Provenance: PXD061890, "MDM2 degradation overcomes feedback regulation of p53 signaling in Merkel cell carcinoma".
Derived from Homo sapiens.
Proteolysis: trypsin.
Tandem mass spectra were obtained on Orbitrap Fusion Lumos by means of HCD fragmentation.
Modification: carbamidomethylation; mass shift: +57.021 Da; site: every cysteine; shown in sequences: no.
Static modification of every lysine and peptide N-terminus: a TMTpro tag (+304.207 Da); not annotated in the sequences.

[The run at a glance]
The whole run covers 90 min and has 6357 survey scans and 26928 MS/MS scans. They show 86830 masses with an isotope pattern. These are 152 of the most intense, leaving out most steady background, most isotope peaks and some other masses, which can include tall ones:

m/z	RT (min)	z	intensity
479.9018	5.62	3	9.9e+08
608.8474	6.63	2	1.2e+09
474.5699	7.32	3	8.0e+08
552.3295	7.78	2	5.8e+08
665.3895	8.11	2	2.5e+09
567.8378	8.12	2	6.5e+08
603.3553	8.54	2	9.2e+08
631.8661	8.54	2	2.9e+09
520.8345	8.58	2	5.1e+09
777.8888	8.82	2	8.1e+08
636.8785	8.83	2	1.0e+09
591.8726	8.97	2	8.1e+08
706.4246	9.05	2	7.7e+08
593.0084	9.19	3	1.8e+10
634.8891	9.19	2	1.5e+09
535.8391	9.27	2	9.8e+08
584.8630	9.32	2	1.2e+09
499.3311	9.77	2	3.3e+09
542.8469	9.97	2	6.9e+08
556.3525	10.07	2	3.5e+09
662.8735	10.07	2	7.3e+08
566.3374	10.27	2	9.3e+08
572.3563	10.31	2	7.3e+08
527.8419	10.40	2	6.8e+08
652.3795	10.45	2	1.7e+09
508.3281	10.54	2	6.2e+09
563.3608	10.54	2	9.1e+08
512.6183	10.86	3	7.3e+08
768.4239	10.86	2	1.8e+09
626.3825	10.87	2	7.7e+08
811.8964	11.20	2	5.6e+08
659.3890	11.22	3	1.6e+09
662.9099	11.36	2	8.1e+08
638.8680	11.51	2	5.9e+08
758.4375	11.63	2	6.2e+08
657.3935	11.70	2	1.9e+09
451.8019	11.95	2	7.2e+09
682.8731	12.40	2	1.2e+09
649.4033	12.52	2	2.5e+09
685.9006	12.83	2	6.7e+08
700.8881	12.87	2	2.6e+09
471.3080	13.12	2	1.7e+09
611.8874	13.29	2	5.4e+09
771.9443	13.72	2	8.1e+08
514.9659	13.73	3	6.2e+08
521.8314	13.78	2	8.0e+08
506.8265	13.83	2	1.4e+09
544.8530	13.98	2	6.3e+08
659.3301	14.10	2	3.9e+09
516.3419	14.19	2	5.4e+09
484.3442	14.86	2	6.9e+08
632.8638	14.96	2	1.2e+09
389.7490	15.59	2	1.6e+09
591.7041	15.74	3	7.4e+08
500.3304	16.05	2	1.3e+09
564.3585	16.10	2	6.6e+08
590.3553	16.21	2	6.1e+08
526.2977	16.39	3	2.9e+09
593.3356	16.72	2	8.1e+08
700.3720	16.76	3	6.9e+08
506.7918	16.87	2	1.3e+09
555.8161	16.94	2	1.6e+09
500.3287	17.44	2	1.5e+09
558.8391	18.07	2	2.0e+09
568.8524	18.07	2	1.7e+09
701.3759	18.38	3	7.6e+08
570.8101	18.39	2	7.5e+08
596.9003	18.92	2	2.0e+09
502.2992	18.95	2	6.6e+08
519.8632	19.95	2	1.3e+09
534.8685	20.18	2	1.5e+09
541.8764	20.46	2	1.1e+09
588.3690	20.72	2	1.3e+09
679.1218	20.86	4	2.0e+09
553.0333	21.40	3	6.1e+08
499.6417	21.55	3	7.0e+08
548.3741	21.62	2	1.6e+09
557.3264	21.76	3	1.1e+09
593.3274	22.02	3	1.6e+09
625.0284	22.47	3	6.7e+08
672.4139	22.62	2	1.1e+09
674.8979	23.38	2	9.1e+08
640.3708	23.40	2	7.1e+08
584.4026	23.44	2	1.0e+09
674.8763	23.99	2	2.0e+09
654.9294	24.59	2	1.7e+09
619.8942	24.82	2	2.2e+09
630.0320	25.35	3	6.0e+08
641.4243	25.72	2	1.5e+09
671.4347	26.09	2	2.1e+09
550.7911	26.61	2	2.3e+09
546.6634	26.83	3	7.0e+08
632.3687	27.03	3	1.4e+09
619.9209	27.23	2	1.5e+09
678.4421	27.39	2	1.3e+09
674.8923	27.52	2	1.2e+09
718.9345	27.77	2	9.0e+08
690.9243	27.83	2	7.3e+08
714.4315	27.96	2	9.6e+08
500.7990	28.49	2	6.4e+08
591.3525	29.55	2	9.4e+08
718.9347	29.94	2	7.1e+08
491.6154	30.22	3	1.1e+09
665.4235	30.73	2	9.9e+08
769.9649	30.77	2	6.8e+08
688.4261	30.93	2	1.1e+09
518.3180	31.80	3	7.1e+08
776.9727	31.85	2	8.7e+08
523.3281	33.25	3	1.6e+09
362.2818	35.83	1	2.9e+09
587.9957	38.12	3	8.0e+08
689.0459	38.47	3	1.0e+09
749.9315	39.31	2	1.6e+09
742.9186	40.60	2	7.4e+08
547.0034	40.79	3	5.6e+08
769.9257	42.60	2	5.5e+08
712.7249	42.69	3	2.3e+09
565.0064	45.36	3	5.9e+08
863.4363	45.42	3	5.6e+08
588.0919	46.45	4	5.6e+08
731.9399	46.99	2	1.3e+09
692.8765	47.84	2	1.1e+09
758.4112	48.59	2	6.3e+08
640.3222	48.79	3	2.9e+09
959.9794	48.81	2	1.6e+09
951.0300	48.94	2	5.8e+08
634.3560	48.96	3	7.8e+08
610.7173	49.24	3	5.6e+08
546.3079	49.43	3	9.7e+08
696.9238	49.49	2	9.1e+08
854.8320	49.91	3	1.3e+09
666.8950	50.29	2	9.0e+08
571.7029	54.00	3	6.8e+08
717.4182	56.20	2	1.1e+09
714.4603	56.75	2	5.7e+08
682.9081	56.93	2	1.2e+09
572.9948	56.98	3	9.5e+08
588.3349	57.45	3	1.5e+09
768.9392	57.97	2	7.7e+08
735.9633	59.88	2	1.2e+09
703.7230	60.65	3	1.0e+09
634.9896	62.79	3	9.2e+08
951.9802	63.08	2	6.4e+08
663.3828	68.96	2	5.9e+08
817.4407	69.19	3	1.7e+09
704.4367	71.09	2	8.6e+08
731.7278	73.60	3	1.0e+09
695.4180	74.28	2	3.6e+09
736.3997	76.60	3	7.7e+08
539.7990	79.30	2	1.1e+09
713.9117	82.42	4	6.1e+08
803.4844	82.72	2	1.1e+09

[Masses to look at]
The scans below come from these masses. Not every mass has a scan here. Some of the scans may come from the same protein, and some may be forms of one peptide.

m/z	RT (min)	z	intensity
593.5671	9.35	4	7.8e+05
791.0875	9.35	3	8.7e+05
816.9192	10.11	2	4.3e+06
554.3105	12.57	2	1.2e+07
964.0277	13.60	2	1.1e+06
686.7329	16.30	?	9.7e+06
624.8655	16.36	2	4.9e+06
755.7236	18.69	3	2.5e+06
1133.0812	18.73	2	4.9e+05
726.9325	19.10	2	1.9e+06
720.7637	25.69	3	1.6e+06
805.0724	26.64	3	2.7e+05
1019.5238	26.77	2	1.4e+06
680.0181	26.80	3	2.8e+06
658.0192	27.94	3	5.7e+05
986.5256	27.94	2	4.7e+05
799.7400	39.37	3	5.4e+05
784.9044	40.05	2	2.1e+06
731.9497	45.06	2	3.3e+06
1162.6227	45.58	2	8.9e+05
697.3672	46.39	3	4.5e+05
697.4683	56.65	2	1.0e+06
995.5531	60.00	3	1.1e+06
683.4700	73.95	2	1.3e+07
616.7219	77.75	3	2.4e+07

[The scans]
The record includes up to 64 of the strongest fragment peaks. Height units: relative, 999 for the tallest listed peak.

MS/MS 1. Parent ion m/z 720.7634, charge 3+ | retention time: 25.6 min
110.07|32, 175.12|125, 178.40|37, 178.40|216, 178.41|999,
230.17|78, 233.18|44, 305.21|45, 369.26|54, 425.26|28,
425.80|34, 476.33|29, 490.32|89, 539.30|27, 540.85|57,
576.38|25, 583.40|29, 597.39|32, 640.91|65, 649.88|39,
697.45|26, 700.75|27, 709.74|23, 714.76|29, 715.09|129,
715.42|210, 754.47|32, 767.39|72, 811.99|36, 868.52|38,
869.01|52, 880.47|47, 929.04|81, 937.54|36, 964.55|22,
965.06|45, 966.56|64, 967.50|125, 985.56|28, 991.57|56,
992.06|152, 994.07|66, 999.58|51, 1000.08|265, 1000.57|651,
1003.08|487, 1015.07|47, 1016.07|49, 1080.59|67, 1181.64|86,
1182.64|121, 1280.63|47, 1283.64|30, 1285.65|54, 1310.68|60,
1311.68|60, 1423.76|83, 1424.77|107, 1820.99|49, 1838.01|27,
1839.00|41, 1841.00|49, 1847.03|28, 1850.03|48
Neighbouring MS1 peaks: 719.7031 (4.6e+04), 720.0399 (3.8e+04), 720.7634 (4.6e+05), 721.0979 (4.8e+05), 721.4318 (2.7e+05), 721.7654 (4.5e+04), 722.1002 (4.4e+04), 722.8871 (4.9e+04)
Peak labels: 175.12 (y1 +R), 425.26 (y3 +HL), 539.30 (y4 +N), 767.39 (y6 +NN), 880.47 (y7 +L), 967.50 (y8 +S), 1080.59 (y9 +L), 1181.64 (y10 +T), 1310.68 (y11 +E), 1423.76 (y12 +L), 369.26 (b1(2+) +K), 425.80 (b2(2+) +L), 490.32 (b3(2+) +E), 540.85 (b4(2+) +T), 597.39 (b5(2+) +L), 640.91 (b6(2+) +S), 697.45 (b7(2+) +L), 754.47 (b8(2+) +N), 868.52 (b10(2+) +NN), 714.76 (p-H2O(3+)), 715.09 (p-NH3(3+)), 110.07 (imm. H), 305.21 (tag ion), 715.42 (p-NH3(3+) 13C), 869.01 (b10(2+) 13C), 1182.64 (y10 13C), 1311.68 (y11 13C), 1424.77 (y12 13C)
Match: KLETLSLNNNHLR
Est. probability: 0.99

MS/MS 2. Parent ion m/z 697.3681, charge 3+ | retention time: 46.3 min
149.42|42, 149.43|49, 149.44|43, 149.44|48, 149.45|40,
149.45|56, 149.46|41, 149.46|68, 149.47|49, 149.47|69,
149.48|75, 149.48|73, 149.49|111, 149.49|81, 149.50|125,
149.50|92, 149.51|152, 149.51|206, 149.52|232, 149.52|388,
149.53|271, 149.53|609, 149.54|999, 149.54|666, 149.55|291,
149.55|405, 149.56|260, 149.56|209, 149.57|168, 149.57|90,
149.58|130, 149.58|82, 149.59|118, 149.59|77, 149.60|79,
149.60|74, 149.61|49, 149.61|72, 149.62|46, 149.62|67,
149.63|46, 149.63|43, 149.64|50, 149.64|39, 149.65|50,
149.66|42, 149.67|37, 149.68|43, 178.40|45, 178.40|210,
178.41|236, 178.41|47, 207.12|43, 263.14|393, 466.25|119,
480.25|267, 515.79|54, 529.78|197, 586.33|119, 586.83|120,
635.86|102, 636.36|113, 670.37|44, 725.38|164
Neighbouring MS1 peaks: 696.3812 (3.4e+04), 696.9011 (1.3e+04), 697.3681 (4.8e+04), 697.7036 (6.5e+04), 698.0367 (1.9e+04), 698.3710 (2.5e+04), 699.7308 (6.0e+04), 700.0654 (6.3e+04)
Peak labels: 263.14 (y2 +PF), 725.38 (b3 +EYQ), 480.25 (b5(2+) +PH), 529.78 (b6(2+) +V), 586.33 (b7(2+) +I), 635.86 (b8(2+) +V), 670.37 (b9-H2O(2+)), 586.83 (b7(2+) 13C), 636.36 (b8(2+) 13C)
Match: EYQPHVIVSTTGPNPF
Est. probability: 0.75
Not ruled out: anything else 0.25

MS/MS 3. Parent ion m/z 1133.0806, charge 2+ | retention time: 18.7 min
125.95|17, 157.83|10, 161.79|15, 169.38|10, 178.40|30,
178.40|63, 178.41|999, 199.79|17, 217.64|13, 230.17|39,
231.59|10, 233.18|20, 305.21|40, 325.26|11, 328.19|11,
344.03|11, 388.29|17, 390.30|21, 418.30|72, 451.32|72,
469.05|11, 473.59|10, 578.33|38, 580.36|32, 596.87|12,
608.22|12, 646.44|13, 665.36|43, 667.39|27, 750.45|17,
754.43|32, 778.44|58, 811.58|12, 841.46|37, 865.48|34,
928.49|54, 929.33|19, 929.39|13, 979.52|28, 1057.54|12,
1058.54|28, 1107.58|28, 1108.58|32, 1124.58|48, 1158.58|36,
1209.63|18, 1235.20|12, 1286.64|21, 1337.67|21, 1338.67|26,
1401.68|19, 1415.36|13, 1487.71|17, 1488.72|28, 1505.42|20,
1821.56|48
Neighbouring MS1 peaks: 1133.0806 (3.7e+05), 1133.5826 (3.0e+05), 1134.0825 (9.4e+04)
Peak labels: 451.32 (y1 +K), 580.36 (y2 +E), 667.39 (y3 +S), 754.43 (y4 +S), 841.46 (y5 +S), 928.49 (y6 +S), 1057.54 (y7 +E), 1158.58 (y8 +T), 1286.64 (y9 +Q), 1487.71 (y11 +SN), 418.30 (b1 +L), 578.33 (b2 +C), 665.36 (b3 +S), 778.44 (b4 +L), 865.48 (b5 +S), 979.52 (b6 +N), 1107.58 (b7 +Q), 1337.67 (b9 +TE), 390.30 (a1), 750.45 (a4), 1124.58 (p-NH3(2+)), 305.21 (tag ion), 1108.58 (b7 13C), 1338.67 (b9 13C), 1488.72 (y11 13C)
Match: LCSLSNQTESSSSEK
Est. probability: 0.99

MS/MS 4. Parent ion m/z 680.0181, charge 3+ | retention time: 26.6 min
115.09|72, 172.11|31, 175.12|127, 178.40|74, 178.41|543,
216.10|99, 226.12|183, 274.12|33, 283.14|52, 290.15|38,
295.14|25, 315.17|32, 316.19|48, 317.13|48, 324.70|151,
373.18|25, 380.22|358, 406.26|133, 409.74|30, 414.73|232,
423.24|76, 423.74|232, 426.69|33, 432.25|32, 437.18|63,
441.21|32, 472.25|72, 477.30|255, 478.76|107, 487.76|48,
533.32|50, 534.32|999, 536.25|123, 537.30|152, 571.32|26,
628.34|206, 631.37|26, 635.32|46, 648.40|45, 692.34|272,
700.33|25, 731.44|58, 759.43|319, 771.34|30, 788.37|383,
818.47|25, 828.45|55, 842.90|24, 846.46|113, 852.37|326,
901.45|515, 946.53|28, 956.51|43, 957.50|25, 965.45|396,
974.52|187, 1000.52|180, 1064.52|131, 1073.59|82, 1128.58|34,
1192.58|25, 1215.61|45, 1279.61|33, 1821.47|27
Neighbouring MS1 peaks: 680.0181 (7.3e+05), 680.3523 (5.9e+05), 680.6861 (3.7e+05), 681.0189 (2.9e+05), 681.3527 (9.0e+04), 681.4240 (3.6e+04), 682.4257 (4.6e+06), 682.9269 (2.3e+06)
Peak labels: 175.12 (y1 +R), 290.15 (y2 +D), 437.18 (y3 +M(ox)), 536.25 (y4 +V), 635.32 (y5 +V), 692.34 (y6 +G), 852.37 (y7 +C), 426.69 (y7(2+)), 965.45 (y8 +L), 1064.52 (y9 +V), 1192.58 (y10 +Q), 1279.61 (y11 +S), 406.26 (b1 +T), 477.30 (b2 +A), 534.32 (b3 +G), 631.37 (b4 +P), 759.43 (b5 +Q), 846.46 (b6 +S), 974.52 (b7 +Q), 1073.59 (b8 +V), 373.18 (y3-CH4SO), 472.25 (y4-CH4SO), 571.32 (y5-CH4SO), 628.34 (y6-CH4SO), 788.37 (y7-CH4SO), 901.45 (y8-CH4SO), 1000.52 (y9-CH4SO), 1128.58 (y10-CH4SO), 1215.61 (y11-CH4SO), 828.45 (b6-H2O), 956.51 (b7-H2O), 957.50 (b7-NH3), 731.44 (a5), 818.47 (a6), 946.53 (a7), 216.10 (int. QS), 226.12 (int. PQ), 274.12 (int. LC), 283.14 (int. GPQ), 315.17 (int. SQV), 317.13 (int. CGV), 441.21 (int. PQSQ)
Match: TAGPQSQVLCGVVM(ox)DR
Est. probability: 0.99

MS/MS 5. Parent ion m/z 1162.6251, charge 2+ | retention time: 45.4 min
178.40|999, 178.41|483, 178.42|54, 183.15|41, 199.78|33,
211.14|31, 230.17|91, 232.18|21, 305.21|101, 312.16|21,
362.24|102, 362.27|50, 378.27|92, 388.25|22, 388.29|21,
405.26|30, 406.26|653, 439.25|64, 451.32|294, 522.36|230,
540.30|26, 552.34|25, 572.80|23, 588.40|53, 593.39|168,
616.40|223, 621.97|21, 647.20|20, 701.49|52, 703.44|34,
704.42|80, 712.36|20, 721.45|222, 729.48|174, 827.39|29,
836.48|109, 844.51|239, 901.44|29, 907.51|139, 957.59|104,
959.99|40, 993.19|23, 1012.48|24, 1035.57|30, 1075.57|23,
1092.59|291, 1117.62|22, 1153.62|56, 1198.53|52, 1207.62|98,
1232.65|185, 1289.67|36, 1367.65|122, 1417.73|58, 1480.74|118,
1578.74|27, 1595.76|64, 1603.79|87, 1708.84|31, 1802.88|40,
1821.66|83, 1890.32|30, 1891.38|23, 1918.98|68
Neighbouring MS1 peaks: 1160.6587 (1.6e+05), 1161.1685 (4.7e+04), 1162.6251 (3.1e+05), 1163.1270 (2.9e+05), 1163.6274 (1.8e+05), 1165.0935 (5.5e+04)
Peak labels: 451.32 (y1 +K), 522.36 (y2 +A), 593.39 (y3 +A), 721.45 (y4 +Q), 836.48 (y5 +D), 907.51 (y6 +A), 1035.57 (y7 +Q), 1092.59 (y8 +G), 1207.62 (y9 +D), 1367.65 (y10 +C), 1480.74 (y11 +L), 1595.76 (y12 +D), 1708.84 (y13 +I), 1918.98 (y15 +PL), 959.99 (y15(2+)), 406.26 (b1 +T), 616.40 (b3 +PL), 729.48 (b4 +I), 844.51 (b5 +D), 957.59 (b6 +L), 1117.62 (b7 +C), 1232.65 (b8 +D), 1289.67 (b9 +G), 1417.73 (b10 +Q), 1603.79 (b12 +AD), 1802.88 (b14 +QA), 703.44 (y4-H2O), 704.42 (y4-NH3), 1075.57 (y8-NH3), 1578.74 (y12-NH3), 378.27 (a1), 588.40 (a3), 701.49 (a4), 1153.62 (p-H2O(2+)), 183.15 (int. PL-CO), 211.14 (int. PL), 439.25 (int. PLID), 552.34 (int. PLIDL), 305.21 (tag ion)
Match: TPLIDLCDGQADQAAK
Est. probability: 0.99

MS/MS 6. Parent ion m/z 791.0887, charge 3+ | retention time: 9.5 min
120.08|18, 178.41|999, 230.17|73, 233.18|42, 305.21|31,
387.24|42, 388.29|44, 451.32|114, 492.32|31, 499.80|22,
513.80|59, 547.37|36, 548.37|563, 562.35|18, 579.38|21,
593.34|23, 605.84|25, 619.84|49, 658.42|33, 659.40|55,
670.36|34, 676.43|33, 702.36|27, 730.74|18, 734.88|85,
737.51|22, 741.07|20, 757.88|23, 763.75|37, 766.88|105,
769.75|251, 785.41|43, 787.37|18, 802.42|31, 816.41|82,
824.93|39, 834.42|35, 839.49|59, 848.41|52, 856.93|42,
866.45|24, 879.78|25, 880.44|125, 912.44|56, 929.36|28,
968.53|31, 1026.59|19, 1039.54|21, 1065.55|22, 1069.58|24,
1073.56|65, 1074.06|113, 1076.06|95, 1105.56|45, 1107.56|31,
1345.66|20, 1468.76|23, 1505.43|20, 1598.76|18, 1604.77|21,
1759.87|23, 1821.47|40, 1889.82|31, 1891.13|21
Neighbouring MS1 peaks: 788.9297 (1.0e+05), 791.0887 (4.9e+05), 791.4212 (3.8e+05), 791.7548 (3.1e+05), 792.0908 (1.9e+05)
Peak labels: 451.32 (y1 +K), 548.37 (y2 +P), 676.43 (y3 +Q), 839.49 (y4 +Y), 968.53 (y5 +E), 1069.58 (y6 +T), 1345.66 (y8 +M(ox)E), 737.51 (b1 +K), 1026.59 (b3 +CE), 513.80 (b3(2+)), 702.36 (b6(2+) +M(ox)ET), 766.88 (b7(2+) +E), 848.41 (b8(2+) +Y), 912.44 (b9(2+) +Q), 658.42 (y3-H2O), 659.40 (y3-NH3), 1468.76 (b7-CH4SO), 757.88 (b7-H2O(2+)), 1759.87 (b9-CH4SO), 769.75 (p-CH4SO(3+)), 785.41 (p-NH3(3+)), 305.21 (tag ion)
Match: KCEM(ox)ETEYQPK
Est. probability: 0.99

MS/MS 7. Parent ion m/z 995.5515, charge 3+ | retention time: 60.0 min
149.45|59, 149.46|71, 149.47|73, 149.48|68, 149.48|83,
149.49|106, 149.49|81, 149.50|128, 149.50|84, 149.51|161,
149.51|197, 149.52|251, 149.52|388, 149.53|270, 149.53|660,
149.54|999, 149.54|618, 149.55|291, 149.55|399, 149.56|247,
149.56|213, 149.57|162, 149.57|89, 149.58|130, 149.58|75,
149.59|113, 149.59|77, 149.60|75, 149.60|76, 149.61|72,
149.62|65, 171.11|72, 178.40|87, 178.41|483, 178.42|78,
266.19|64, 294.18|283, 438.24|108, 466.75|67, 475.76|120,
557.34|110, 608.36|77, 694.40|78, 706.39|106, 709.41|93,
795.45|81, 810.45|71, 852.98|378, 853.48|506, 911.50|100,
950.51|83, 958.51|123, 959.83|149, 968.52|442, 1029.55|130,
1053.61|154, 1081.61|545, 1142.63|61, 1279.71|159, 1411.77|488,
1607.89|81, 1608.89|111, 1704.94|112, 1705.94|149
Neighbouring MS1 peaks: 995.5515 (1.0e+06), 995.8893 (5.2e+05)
Peak labels: 557.34 (y5), 694.40 (y6 +H), 795.45 (y7 +T), 958.51 (y8 +Y), 1029.55 (y9 +A), 1142.63 (y10 +L), 1411.77 (y13 +PAT), 706.39 (y13(2+)), 1607.89 (y15 +PV), 1704.94 (y16 +P), 852.98 (y16(2+)), 608.36 (b3 +TTT), 709.41 (b4 +T), 810.45 (b5 +T), 911.50 (b6 +T), 968.52 (b7 +G), 1081.61 (b8 +L), 1279.71 (b10 +PT), 950.51 (b7-H2O), 1053.61 (a8), 294.18 (int. PPV), 853.48 (y16(2+) 13C), 1608.89 (y15 13C), 1705.94 (y16 13C)
Match: TTTTTTGLPTPPVPATLAYTHPALTR isolated at M+1
Est. probability: 0.99

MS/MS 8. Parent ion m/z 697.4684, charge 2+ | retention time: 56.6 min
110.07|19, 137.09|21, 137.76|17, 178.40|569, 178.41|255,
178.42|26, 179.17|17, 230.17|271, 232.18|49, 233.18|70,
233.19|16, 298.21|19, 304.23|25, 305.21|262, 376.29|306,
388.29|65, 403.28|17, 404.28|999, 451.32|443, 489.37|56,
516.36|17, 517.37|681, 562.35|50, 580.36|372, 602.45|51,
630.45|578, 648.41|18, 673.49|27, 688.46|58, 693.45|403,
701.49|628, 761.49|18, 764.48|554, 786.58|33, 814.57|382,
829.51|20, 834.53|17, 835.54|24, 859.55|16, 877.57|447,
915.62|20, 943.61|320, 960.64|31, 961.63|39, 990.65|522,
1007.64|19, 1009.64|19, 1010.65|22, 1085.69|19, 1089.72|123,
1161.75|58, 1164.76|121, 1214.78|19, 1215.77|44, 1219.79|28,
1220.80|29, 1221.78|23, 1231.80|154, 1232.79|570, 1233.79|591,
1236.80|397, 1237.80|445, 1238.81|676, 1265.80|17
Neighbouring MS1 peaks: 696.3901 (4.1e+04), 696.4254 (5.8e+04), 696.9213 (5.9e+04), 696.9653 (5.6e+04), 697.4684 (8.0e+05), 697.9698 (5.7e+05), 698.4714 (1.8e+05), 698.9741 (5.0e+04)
Peak labels: 451.32 (y1 +K), 580.36 (y2 +E), 693.45 (y3 +L), 764.48 (y4 +A), 877.57 (y5 +L), 990.65 (y6 +I), 404.28 (b1 +V), 517.37 (b2 +I), 630.45 (b3 +L), 701.49 (b4 +A), 814.57 (b5 +L), 943.61 (b6 +E), 562.35 (y2-H2O), 859.55 (y5-H2O), 376.29 (a1), 489.37 (a2), 602.45 (a3), 673.49 (a4), 786.58 (a5), 915.62 (a6), 688.46 (p-H2O(2+)), 298.21 (int. ILA), 305.21 (tag ion)
Match: VILALEK
Est. probability: 0.99

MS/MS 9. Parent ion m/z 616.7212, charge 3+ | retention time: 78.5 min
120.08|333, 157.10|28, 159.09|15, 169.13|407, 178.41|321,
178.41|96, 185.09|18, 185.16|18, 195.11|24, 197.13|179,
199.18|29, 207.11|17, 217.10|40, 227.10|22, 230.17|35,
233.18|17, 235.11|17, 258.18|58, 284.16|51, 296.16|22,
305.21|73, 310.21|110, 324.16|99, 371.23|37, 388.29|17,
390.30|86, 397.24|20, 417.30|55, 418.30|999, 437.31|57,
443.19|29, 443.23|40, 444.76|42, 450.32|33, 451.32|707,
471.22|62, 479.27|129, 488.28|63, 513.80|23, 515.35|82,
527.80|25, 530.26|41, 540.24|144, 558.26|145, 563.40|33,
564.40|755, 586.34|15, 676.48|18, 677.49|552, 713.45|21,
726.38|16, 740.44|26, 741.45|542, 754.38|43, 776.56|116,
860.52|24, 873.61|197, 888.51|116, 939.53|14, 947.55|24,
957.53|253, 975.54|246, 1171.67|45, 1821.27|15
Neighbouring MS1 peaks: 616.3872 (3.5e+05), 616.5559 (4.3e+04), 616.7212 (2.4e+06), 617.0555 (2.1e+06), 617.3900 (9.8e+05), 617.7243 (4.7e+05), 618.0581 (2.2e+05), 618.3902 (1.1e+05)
Peak labels: 451.32 (y1 +K), 564.40 (y2 +I), 677.49 (y3 +I), 776.56 (y4 +V), 873.61 (y5 +P), 437.31 (y5(2+)), 418.30 (b1 +L), 515.35 (b2 +P), 741.45 (b4 +PE), 888.51 (b5 +F), 975.54 (b6 +S), 1171.67 (b8 +PV), 957.53 (b6-H2O), 390.30 (a1), 713.45 (a4), 860.52 (a5), 947.55 (a6), 157.10 (int. SP-CO), 169.13 (int. PV-CO), 185.09 (int. SP), 195.11 (int. PP), 197.13 (int. PV), 207.11 (int. FS-CO), 217.10 (int. FS-H2O), 227.10 (int. PE), 235.11 (int. FS), 284.16 (int. SPV), 310.21 (int. PVI), 324.16 (int. PPE), 397.24 (int. SPVI), 471.22 (int. PPEF), 558.26 (int. PPEFS), 120.08 (imm. F), 305.21 (tag ion)
Match: LPPEFSPVIIK
Est. probability: 0.99

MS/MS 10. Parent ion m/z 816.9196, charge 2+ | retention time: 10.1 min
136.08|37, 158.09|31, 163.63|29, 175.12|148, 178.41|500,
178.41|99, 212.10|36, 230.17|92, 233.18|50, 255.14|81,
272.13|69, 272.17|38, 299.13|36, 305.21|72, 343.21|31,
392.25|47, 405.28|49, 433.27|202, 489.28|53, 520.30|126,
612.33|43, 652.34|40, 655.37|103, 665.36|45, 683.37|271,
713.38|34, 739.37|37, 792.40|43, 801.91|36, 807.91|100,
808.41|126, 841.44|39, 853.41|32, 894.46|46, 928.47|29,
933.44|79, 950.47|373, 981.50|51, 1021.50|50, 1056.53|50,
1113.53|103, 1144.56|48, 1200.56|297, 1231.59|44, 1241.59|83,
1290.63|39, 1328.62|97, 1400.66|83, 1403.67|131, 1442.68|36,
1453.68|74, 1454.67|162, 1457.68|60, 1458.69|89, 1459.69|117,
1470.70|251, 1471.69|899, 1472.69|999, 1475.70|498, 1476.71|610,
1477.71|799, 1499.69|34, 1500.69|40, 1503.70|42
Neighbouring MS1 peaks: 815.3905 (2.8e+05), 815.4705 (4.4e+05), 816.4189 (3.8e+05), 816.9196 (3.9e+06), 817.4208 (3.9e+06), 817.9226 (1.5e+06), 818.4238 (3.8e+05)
Peak labels: 175.12 (y1 +R), 489.28 (y4 +SLN), 652.34 (y5 +Y), 739.37 (y6 +S), 853.41 (y7 +N), 950.47 (y8 +P), 1113.53 (y9 +Y), 1200.56 (y10 +S), 433.27 (b1 +Q), 520.30 (b2 +S), 683.37 (b3 +Y), 894.46 (b5 +PN), 981.50 (b6 +S), 1144.56 (b7 +Y), 1231.59 (b8 +S), 158.09 (y1-NH3), 272.13 (y2-NH3), 933.44 (y8-NH3), 665.36 (b3-H2O), 405.28 (a1), 655.37 (a3), 807.91 (p-H2O(2+)), 808.41 (p-NH3(2+)), 299.13 (int. PNS), 136.08 (imm. Y), 305.21 (tag ion)
Match: QSYPNSYSLNR
Est. probability: 0.99

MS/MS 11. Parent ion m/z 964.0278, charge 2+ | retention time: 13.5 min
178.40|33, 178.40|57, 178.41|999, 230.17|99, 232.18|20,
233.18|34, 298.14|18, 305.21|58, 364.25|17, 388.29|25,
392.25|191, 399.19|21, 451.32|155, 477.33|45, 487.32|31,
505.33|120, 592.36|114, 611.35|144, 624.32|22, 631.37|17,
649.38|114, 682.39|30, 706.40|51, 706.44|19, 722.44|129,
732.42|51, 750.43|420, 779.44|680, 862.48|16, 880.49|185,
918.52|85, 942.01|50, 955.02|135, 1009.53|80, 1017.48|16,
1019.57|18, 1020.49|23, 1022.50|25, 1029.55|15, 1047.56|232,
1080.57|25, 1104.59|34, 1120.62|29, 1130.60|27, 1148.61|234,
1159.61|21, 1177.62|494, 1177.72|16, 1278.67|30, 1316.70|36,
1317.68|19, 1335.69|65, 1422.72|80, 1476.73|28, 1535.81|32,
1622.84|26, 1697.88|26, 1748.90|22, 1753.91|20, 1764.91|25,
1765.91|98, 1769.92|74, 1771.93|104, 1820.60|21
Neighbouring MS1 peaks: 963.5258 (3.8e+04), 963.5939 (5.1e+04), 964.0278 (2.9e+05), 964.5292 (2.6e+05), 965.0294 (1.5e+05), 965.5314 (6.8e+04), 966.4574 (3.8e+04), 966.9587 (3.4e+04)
Peak labels: 451.32 (y1 +K), 611.35 (y2 +C), 682.39 (y3 +A), 779.44 (y4 +P), 880.49 (y5 +T), 1009.53 (y6 +E), 1080.57 (y7 +A), 1177.62 (y8 +P), 1278.67 (y9 +T), 1335.69 (y10 +G), 1422.72 (y11 +S), 1535.81 (y12 +I), 392.25 (b1 +S), 505.33 (b2 +I), 592.36 (b3 +S), 649.38 (b4 +G), 750.43 (b5 +T), 918.52 (b7 +PA), 1047.56 (b8 +E), 1148.61 (b9 +T), 1316.70 (b11 +PA), 1476.73 (b12 +C), 862.48 (y5-H2O), 1159.61 (y8-H2O), 1317.68 (y10-H2O), 487.32 (b2-H2O), 631.37 (b4-H2O), 732.42 (b5-H2O), 1029.55 (b8-H2O), 1130.60 (b9-H2O), 364.25 (a1), 477.33 (a2), 722.44 (a5), 1019.57 (a8), 1120.62 (a9), 955.02 (p-H2O(2+)), 298.14 (int. PAE), 399.19 (int. TPAE), 305.21 (tag ion)
Match: SISGTPAETPACK
Est. probability: 0.99

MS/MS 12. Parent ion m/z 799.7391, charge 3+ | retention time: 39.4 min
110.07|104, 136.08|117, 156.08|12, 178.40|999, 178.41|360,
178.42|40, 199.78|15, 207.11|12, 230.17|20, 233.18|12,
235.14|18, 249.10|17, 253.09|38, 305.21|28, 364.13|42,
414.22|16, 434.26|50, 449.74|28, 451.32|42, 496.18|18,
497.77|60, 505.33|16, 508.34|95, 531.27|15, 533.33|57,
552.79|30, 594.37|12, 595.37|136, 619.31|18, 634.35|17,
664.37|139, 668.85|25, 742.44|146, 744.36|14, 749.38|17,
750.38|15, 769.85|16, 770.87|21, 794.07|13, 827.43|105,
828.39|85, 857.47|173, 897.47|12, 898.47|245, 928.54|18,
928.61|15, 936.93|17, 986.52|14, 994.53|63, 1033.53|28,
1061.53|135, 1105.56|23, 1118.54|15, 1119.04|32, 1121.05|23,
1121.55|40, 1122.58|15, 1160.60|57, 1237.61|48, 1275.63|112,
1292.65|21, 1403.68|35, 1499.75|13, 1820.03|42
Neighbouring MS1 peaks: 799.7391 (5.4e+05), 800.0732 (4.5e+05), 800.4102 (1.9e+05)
Peak labels: 451.32 (y1 +K), 508.34 (y2 +G), 595.37 (y3 +S), 742.44 (y4 +F), 857.47 (y5 +D), 994.53 (y6 +H), 497.77 (y6(2+)), 1122.58 (y7 +Q), 1237.61 (y8 +D), 619.31 (y8(2+)), 668.85 (y9(2+) +V), 1499.75 (y10 +Y), 750.38 (y10(2+)), 434.26 (b1 +E), 533.33 (b2 +V), 664.37 (b3 +M), 827.43 (b4 +Y), 898.47 (b5 +A), 1061.53 (b6 +Y), 1160.60 (b7 +V), 1275.63 (b8 +D), 1403.68 (b9 +Q), 770.87 (b10(2+) +H), 828.39 (b11(2+) +D), 1105.56 (y7-NH3), 552.79 (y7-H2O(2+)), 936.93 (b13-NH3(2+)), 505.33 (a2), 1033.53 (a6), 794.07 (p-NH3(3+)), 253.09 (int. HD), 496.18 (int. DQHD), 110.07 (imm. H), 136.08 (imm. Y), 305.21 (tag ion)
Match: EVMYAYVDQHDFSGK
Est. probability: 0.99

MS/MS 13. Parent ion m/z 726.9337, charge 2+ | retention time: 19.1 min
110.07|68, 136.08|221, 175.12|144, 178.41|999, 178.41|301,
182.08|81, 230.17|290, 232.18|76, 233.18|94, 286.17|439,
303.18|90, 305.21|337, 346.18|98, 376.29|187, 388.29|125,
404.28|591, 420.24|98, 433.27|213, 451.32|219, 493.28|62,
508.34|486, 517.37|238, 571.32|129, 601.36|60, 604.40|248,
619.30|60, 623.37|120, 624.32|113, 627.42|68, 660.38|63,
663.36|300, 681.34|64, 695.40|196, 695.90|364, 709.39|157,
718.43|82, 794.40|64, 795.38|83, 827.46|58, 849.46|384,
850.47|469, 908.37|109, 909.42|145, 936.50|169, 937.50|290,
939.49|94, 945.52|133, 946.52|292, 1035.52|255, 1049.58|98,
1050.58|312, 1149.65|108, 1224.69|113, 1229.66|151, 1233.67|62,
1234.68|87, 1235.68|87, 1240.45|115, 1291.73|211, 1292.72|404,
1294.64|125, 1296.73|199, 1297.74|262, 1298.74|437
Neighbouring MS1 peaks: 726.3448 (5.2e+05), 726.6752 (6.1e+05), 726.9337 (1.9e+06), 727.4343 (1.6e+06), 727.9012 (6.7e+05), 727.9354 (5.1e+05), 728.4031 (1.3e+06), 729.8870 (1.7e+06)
Peak labels: 451.32 (y1 +K), 508.34 (y2 +G), 623.37 (y3 +D), 849.46 (y5 +PE), 936.50 (y6 +S), 1049.58 (y7 +L), 404.28 (b1 +V), 517.37 (b2 +L), 604.40 (b3 +S), 945.52 (b6 +PED), 376.29 (a1), 305.21 (tag ion)
Match: VLSPEDGK
Est. probability: 0.98

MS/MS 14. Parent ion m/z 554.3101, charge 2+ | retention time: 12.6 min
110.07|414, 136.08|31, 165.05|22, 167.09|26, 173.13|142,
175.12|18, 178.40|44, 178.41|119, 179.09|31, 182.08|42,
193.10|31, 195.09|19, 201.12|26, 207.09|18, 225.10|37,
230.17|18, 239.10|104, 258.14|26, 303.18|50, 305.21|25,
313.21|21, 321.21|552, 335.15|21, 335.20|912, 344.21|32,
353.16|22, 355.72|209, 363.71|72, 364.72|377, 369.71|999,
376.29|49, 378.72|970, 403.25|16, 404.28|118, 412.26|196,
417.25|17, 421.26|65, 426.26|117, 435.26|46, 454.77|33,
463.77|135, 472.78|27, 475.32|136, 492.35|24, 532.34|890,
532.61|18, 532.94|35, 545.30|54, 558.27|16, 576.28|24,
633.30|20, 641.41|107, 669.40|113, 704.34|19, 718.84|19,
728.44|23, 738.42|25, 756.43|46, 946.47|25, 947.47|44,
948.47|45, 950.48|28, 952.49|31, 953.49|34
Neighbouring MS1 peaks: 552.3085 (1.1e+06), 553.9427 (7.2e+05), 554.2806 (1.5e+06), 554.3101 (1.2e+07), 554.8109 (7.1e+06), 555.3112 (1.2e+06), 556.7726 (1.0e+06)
Peak labels: 182.08 (y1 +Y), 239.10 (y2 +G), 576.28 (y5 +HSL), 633.30 (y6 +G), 704.34 (y7 +A), 404.28 (b1 +V), 475.32 (b2 +A), 532.34 (b3 +G), 669.40 (b4 +H), 335.20 (b4(2+)), 756.43 (b5 +S), 378.72 (b5(2+)), 435.26 (b6(2+) +L), 463.77 (b7(2+) +G), 558.27 (y5-H2O), 738.42 (b5-H2O), 369.71 (b5-H2O(2+)), 426.26 (b6-H2O(2+)), 454.77 (b7-H2O(2+)), 376.29 (a1), 641.41 (a4), 728.44 (a5), 545.30 (p-H2O(2+)), 167.09 (int. GH-CO), 173.13 (int. SL-CO), 195.09 (int. GH), 201.12 (int. SL), 207.09 (int. HS-H2O), 225.10 (int. HS), 258.14 (int. SLG), 353.16 (int. AGHS), 110.07 (imm. H), 136.08 (imm. Y), 305.21 (tag ion)
Match: VAGHSLGY
Est. probability: 0.99

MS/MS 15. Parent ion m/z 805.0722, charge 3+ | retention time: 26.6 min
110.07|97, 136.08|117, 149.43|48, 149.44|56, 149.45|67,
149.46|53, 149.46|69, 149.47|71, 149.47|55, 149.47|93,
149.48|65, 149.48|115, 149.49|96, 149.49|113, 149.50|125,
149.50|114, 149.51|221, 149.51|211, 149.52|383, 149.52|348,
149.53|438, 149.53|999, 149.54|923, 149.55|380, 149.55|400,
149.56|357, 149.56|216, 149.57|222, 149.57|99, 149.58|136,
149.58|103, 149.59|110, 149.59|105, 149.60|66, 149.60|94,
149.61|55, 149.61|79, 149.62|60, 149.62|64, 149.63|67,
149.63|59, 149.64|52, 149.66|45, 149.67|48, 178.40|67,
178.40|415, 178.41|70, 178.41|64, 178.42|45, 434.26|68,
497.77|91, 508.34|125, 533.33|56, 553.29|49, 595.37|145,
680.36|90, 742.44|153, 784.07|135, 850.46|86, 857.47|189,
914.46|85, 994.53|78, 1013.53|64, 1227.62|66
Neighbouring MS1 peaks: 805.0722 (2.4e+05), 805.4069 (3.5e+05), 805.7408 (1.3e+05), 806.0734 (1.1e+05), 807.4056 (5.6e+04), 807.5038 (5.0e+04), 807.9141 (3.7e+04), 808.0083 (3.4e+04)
Against scan 12, this peptide measures about 16.00 Da heavier. Shared peaks include scan 12's b1, b2, y2, y3, y4, y5, y6 and y6(2+). Moved by the same mass: scan 12's b3 to 680.36, b5 to 914.46.
Peak labels: 508.34 (y2 +GK), 595.37 (y3 +S), 742.44 (y4 +F), 857.47 (y5 +D), 994.53 (y6 +H), 497.77 (y6(2+)), 434.26 (b1 +E), 533.33 (b2 +V), 680.36 (b3 +M(ox)), 914.46 (b5 +YA), 553.29 (y7-NH3(2+)), 850.46 (b5-CH4SO), 1013.53 (b6-CH4SO), 1227.62 (b8-CH4SO), 110.07 (imm. H), 136.08 (imm. Y)
Match: EVM(ox)YAYVDQHDFSGK
Est. probability: 0.90

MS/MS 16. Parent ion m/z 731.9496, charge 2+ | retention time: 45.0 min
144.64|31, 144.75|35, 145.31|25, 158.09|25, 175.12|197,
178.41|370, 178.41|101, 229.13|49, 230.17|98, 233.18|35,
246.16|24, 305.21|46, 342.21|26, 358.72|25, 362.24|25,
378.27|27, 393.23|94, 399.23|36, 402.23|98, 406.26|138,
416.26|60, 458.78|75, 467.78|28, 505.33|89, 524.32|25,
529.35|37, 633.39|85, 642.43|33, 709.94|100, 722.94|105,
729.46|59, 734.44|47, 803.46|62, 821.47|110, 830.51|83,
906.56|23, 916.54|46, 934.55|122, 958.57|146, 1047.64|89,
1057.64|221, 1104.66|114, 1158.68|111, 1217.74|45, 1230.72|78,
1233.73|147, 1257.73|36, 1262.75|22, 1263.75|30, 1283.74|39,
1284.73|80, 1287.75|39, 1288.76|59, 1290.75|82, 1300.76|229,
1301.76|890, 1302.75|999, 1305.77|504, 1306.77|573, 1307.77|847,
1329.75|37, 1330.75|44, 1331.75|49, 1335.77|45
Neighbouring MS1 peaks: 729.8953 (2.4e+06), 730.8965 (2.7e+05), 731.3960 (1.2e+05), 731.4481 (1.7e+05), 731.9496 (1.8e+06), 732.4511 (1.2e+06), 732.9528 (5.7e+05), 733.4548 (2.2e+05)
Peak labels: 175.12 (y1 +R), 246.16 (y2 +A), 416.26 (y4 +GL), 529.35 (y5 +L), 642.43 (y6 +L), 729.46 (y7 +S), 830.51 (y8 +T), 958.57 (y9 +Q), 1057.64 (y10 +V), 406.26 (b1 +T), 505.33 (b2 +V), 633.39 (b3 +Q), 734.44 (b4 +T), 821.47 (b5 +S), 934.55 (b6 +L), 1047.64 (b7 +L), 1104.66 (b8 +G), 1217.74 (b9 +L), 158.09 (y1-NH3), 229.13 (y2-NH3), 342.21 (y3-NH3), 399.23 (y4-NH3), 803.46 (b5-H2O), 916.54 (b6-H2O), 378.27 (a1), 906.56 (a6), 722.94 (p-H2O(2+)), 305.21 (tag ion)
Match: TVQTSLLGLAR
Est. probability: 0.99

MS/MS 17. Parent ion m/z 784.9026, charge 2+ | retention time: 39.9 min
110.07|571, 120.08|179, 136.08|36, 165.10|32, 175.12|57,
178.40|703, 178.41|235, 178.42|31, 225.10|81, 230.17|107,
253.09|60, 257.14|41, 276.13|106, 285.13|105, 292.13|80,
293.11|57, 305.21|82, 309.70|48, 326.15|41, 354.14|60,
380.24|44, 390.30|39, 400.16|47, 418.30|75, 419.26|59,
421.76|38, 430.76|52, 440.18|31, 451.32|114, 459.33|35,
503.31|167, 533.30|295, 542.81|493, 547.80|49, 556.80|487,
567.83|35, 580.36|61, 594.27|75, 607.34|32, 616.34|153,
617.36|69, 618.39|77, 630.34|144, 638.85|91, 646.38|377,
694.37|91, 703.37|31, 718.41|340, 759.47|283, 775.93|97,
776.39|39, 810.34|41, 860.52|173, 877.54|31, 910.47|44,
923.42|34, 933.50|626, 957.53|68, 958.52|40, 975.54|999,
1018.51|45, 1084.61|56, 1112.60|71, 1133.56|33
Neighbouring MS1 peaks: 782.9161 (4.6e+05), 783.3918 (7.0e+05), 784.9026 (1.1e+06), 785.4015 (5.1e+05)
Peak labels: 594.27 (y4), 810.34 (y6 +TD), 923.42 (y7 +L), 419.26 (b1 +N), 533.30 (b2 +N), 646.38 (b3 +I), 759.47 (b4 +L), 860.52 (b5 +T), 975.54 (b6 +D), 1112.60 (b7 +H), 556.80 (b7(2+)), 630.34 (b8(2+) +F), 694.37 (b9(2+) +Q), 292.13 (y2-H2O), 293.11 (y2-NH3), 440.18 (y3-NH3), 957.53 (b6-H2O), 958.52 (b6-NH3), 547.80 (b7-H2O(2+)), 618.39 (a3), 1084.61 (a7), 776.39 (p-NH3(2+)), 225.10 (int. DH-CO), 253.09 (int. DH), 257.14 (int. HF-CO), 276.13 (int. FQ), 285.13 (int. HF), 354.14 (int. TDH), 400.16 (int. DHF), 110.07 (imm. H), 120.08 (imm. F), 136.08 (imm. Y), 305.21 (tag ion)
Match: NNILTDHFQY
Est. probability: 0.99

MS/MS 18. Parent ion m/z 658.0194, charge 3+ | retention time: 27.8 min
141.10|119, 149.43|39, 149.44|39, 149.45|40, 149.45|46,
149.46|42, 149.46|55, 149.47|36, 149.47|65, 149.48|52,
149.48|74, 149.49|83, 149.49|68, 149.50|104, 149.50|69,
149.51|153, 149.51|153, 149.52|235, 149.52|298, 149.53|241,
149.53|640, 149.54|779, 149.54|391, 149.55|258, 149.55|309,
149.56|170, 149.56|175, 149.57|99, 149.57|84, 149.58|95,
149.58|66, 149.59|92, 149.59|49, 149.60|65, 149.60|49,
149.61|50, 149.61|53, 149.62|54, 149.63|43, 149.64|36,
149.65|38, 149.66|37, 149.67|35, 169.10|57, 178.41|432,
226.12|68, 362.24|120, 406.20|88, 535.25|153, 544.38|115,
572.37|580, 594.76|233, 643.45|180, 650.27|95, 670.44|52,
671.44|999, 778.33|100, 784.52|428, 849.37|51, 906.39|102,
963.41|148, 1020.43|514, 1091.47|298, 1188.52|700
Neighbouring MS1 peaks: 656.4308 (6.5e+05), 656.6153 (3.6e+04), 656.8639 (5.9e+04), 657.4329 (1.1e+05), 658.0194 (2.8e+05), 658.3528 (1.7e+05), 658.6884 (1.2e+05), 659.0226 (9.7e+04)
Peak labels: 406.20 (y4), 535.25 (y5 +E), 650.27 (y6 +D), 778.33 (y7 +Q), 849.37 (y8 +A), 906.39 (y9 +G), 963.41 (y10 +G), 1020.43 (y11 +G), 1091.47 (y12 +A), 1188.52 (y13 +P), 594.76 (y13(2+)), 362.24 (b1 +G), 572.37 (b3 +PL), 671.44 (b4 +V), 784.52 (b5 +L), 544.38 (a3), 643.45 (a4), 141.10 (int. PA-CO), 169.10 (int. PA), 226.12 (int. PAG)
Match: GPLVLPAGGGAQDESGSR
Est. probability: 0.99

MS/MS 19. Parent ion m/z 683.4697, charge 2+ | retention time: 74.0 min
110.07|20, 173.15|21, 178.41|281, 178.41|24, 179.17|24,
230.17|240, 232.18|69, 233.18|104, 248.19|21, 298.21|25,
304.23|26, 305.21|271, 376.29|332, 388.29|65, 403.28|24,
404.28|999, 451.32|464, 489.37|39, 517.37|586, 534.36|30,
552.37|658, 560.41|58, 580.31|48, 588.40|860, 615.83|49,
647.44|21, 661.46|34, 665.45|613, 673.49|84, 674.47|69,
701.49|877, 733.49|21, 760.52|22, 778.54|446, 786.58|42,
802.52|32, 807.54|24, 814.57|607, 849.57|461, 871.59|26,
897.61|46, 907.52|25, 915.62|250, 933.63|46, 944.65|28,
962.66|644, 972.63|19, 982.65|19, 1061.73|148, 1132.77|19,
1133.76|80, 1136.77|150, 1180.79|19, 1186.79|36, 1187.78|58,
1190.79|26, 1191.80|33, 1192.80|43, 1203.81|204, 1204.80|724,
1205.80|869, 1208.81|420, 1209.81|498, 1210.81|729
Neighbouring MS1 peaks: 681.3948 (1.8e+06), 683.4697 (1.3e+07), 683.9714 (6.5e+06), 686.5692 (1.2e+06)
Peak labels: 451.32 (y1 +K), 552.37 (y2 +T), 665.45 (y3 +L), 778.54 (y4 +L), 849.57 (y5 +A), 962.66 (y6 +L), 404.28 (b1 +V), 517.37 (b2 +L), 588.40 (b3 +A), 701.49 (b4 +L), 814.57 (b5 +L), 915.62 (b6 +T), 534.36 (y2-H2O), 647.44 (y3-H2O), 760.52 (y4-H2O), 944.65 (y6-H2O), 897.61 (b6-H2O), 376.29 (a1), 489.37 (a2), 560.41 (a3), 673.49 (a4), 786.58 (a5), 674.47 (p-H2O(2+)), 298.21 (int. LAL), 305.21 (tag ion)
Match: VLALLTK
Est. probability: 0.98

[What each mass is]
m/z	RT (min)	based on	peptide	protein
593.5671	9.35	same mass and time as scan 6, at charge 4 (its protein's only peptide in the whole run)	KCEM(ox)ETEYQPK	PABIR1 (rests on one peptide)
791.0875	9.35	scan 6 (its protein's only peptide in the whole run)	KCEM(ox)ETEYQPK	PABIR1 (rests on one peptide)
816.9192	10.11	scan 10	QSYPNSYSLNR	SLC35E1
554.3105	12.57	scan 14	VAGHSLGY	ELAVL1
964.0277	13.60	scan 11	SISGTPAETPACK	HECTD4
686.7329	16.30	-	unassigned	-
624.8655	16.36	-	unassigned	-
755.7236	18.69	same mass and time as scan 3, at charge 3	LCSLSNQTESSSSEK	HECTD4
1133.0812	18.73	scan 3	LCSLSNQTESSSSEK	HECTD4
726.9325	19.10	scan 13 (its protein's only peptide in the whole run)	VLSPEDGK	NUS1 (rests on one peptide)
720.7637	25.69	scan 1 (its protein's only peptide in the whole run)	KLETLSLNNNHLR	LRRC57 (rests on one peptide)
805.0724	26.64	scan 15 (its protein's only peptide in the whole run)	EVM(ox)YAYVDQHDFSGK	ARFGEF1 (rests on one peptide)
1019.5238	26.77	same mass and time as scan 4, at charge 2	TAGPQSQVLCGVVM(ox)DR	ADD1
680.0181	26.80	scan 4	TAGPQSQVLCGVVM(ox)DR	ADD1
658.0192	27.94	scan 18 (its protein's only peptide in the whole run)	GPLVLPAGGGAQDESGSR	PWWP3A (rests on one peptide)
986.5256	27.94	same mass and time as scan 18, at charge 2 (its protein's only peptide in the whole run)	GPLVLPAGGGAQDESGSR	PWWP3A (rests on one peptide)
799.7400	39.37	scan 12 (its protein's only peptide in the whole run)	EVMYAYVDQHDFSGK	ARFGEF1 (rests on one peptide)
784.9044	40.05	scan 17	NNILTDHFQY	SLC35E1
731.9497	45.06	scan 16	TVQTSLLGLAR	NBEAL2
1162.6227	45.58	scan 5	TPLIDLCDGQADQAAK	FAM120A
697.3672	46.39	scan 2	EYQPHVIVSTTGPNPF (uncertain)	ADD1, if the peptide is right
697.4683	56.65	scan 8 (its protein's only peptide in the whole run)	VILALEK	JAKMIP1 (rests on one peptide)
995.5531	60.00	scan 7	TTTTTTGLPTPPVPATLAYTHPALTR isolated at M+1	NBEAL2
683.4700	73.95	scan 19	VLALLTK	NBEAL2
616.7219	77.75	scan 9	LPPEFSPVIIK	FAM120A

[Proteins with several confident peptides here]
- Scans 3 and 11: 2 peptides of Probable E3 ubiquitin-protein ligase HECTD4 (HECTD4, Q9Y4D8). These scans cover residues 1073-1085 and 1298-1312 of its 3996 residues.
- Scans 5 and 9: 2 peptides of Constitutive coactivator of PPAR-gamma-like protein 1 (FAM120A, Q9NZB2). These scans cover residues 633-643 and 819-834 of its 1118 residues.
- Scans 7, 16 and 19: 3 peptides of Neurobeachin-like protein 2 (NBEAL2, Q6ZNJ1). These scans cover residues 107-113, 731-756 and 1088-1098 of its 2754 residues.
- Scans 10 and 17: 2 peptides of Solute carrier family 35 member E1 (SLC35E1, Q96K37). These scans cover residues 385-394 and 397-407 of its 410 residues.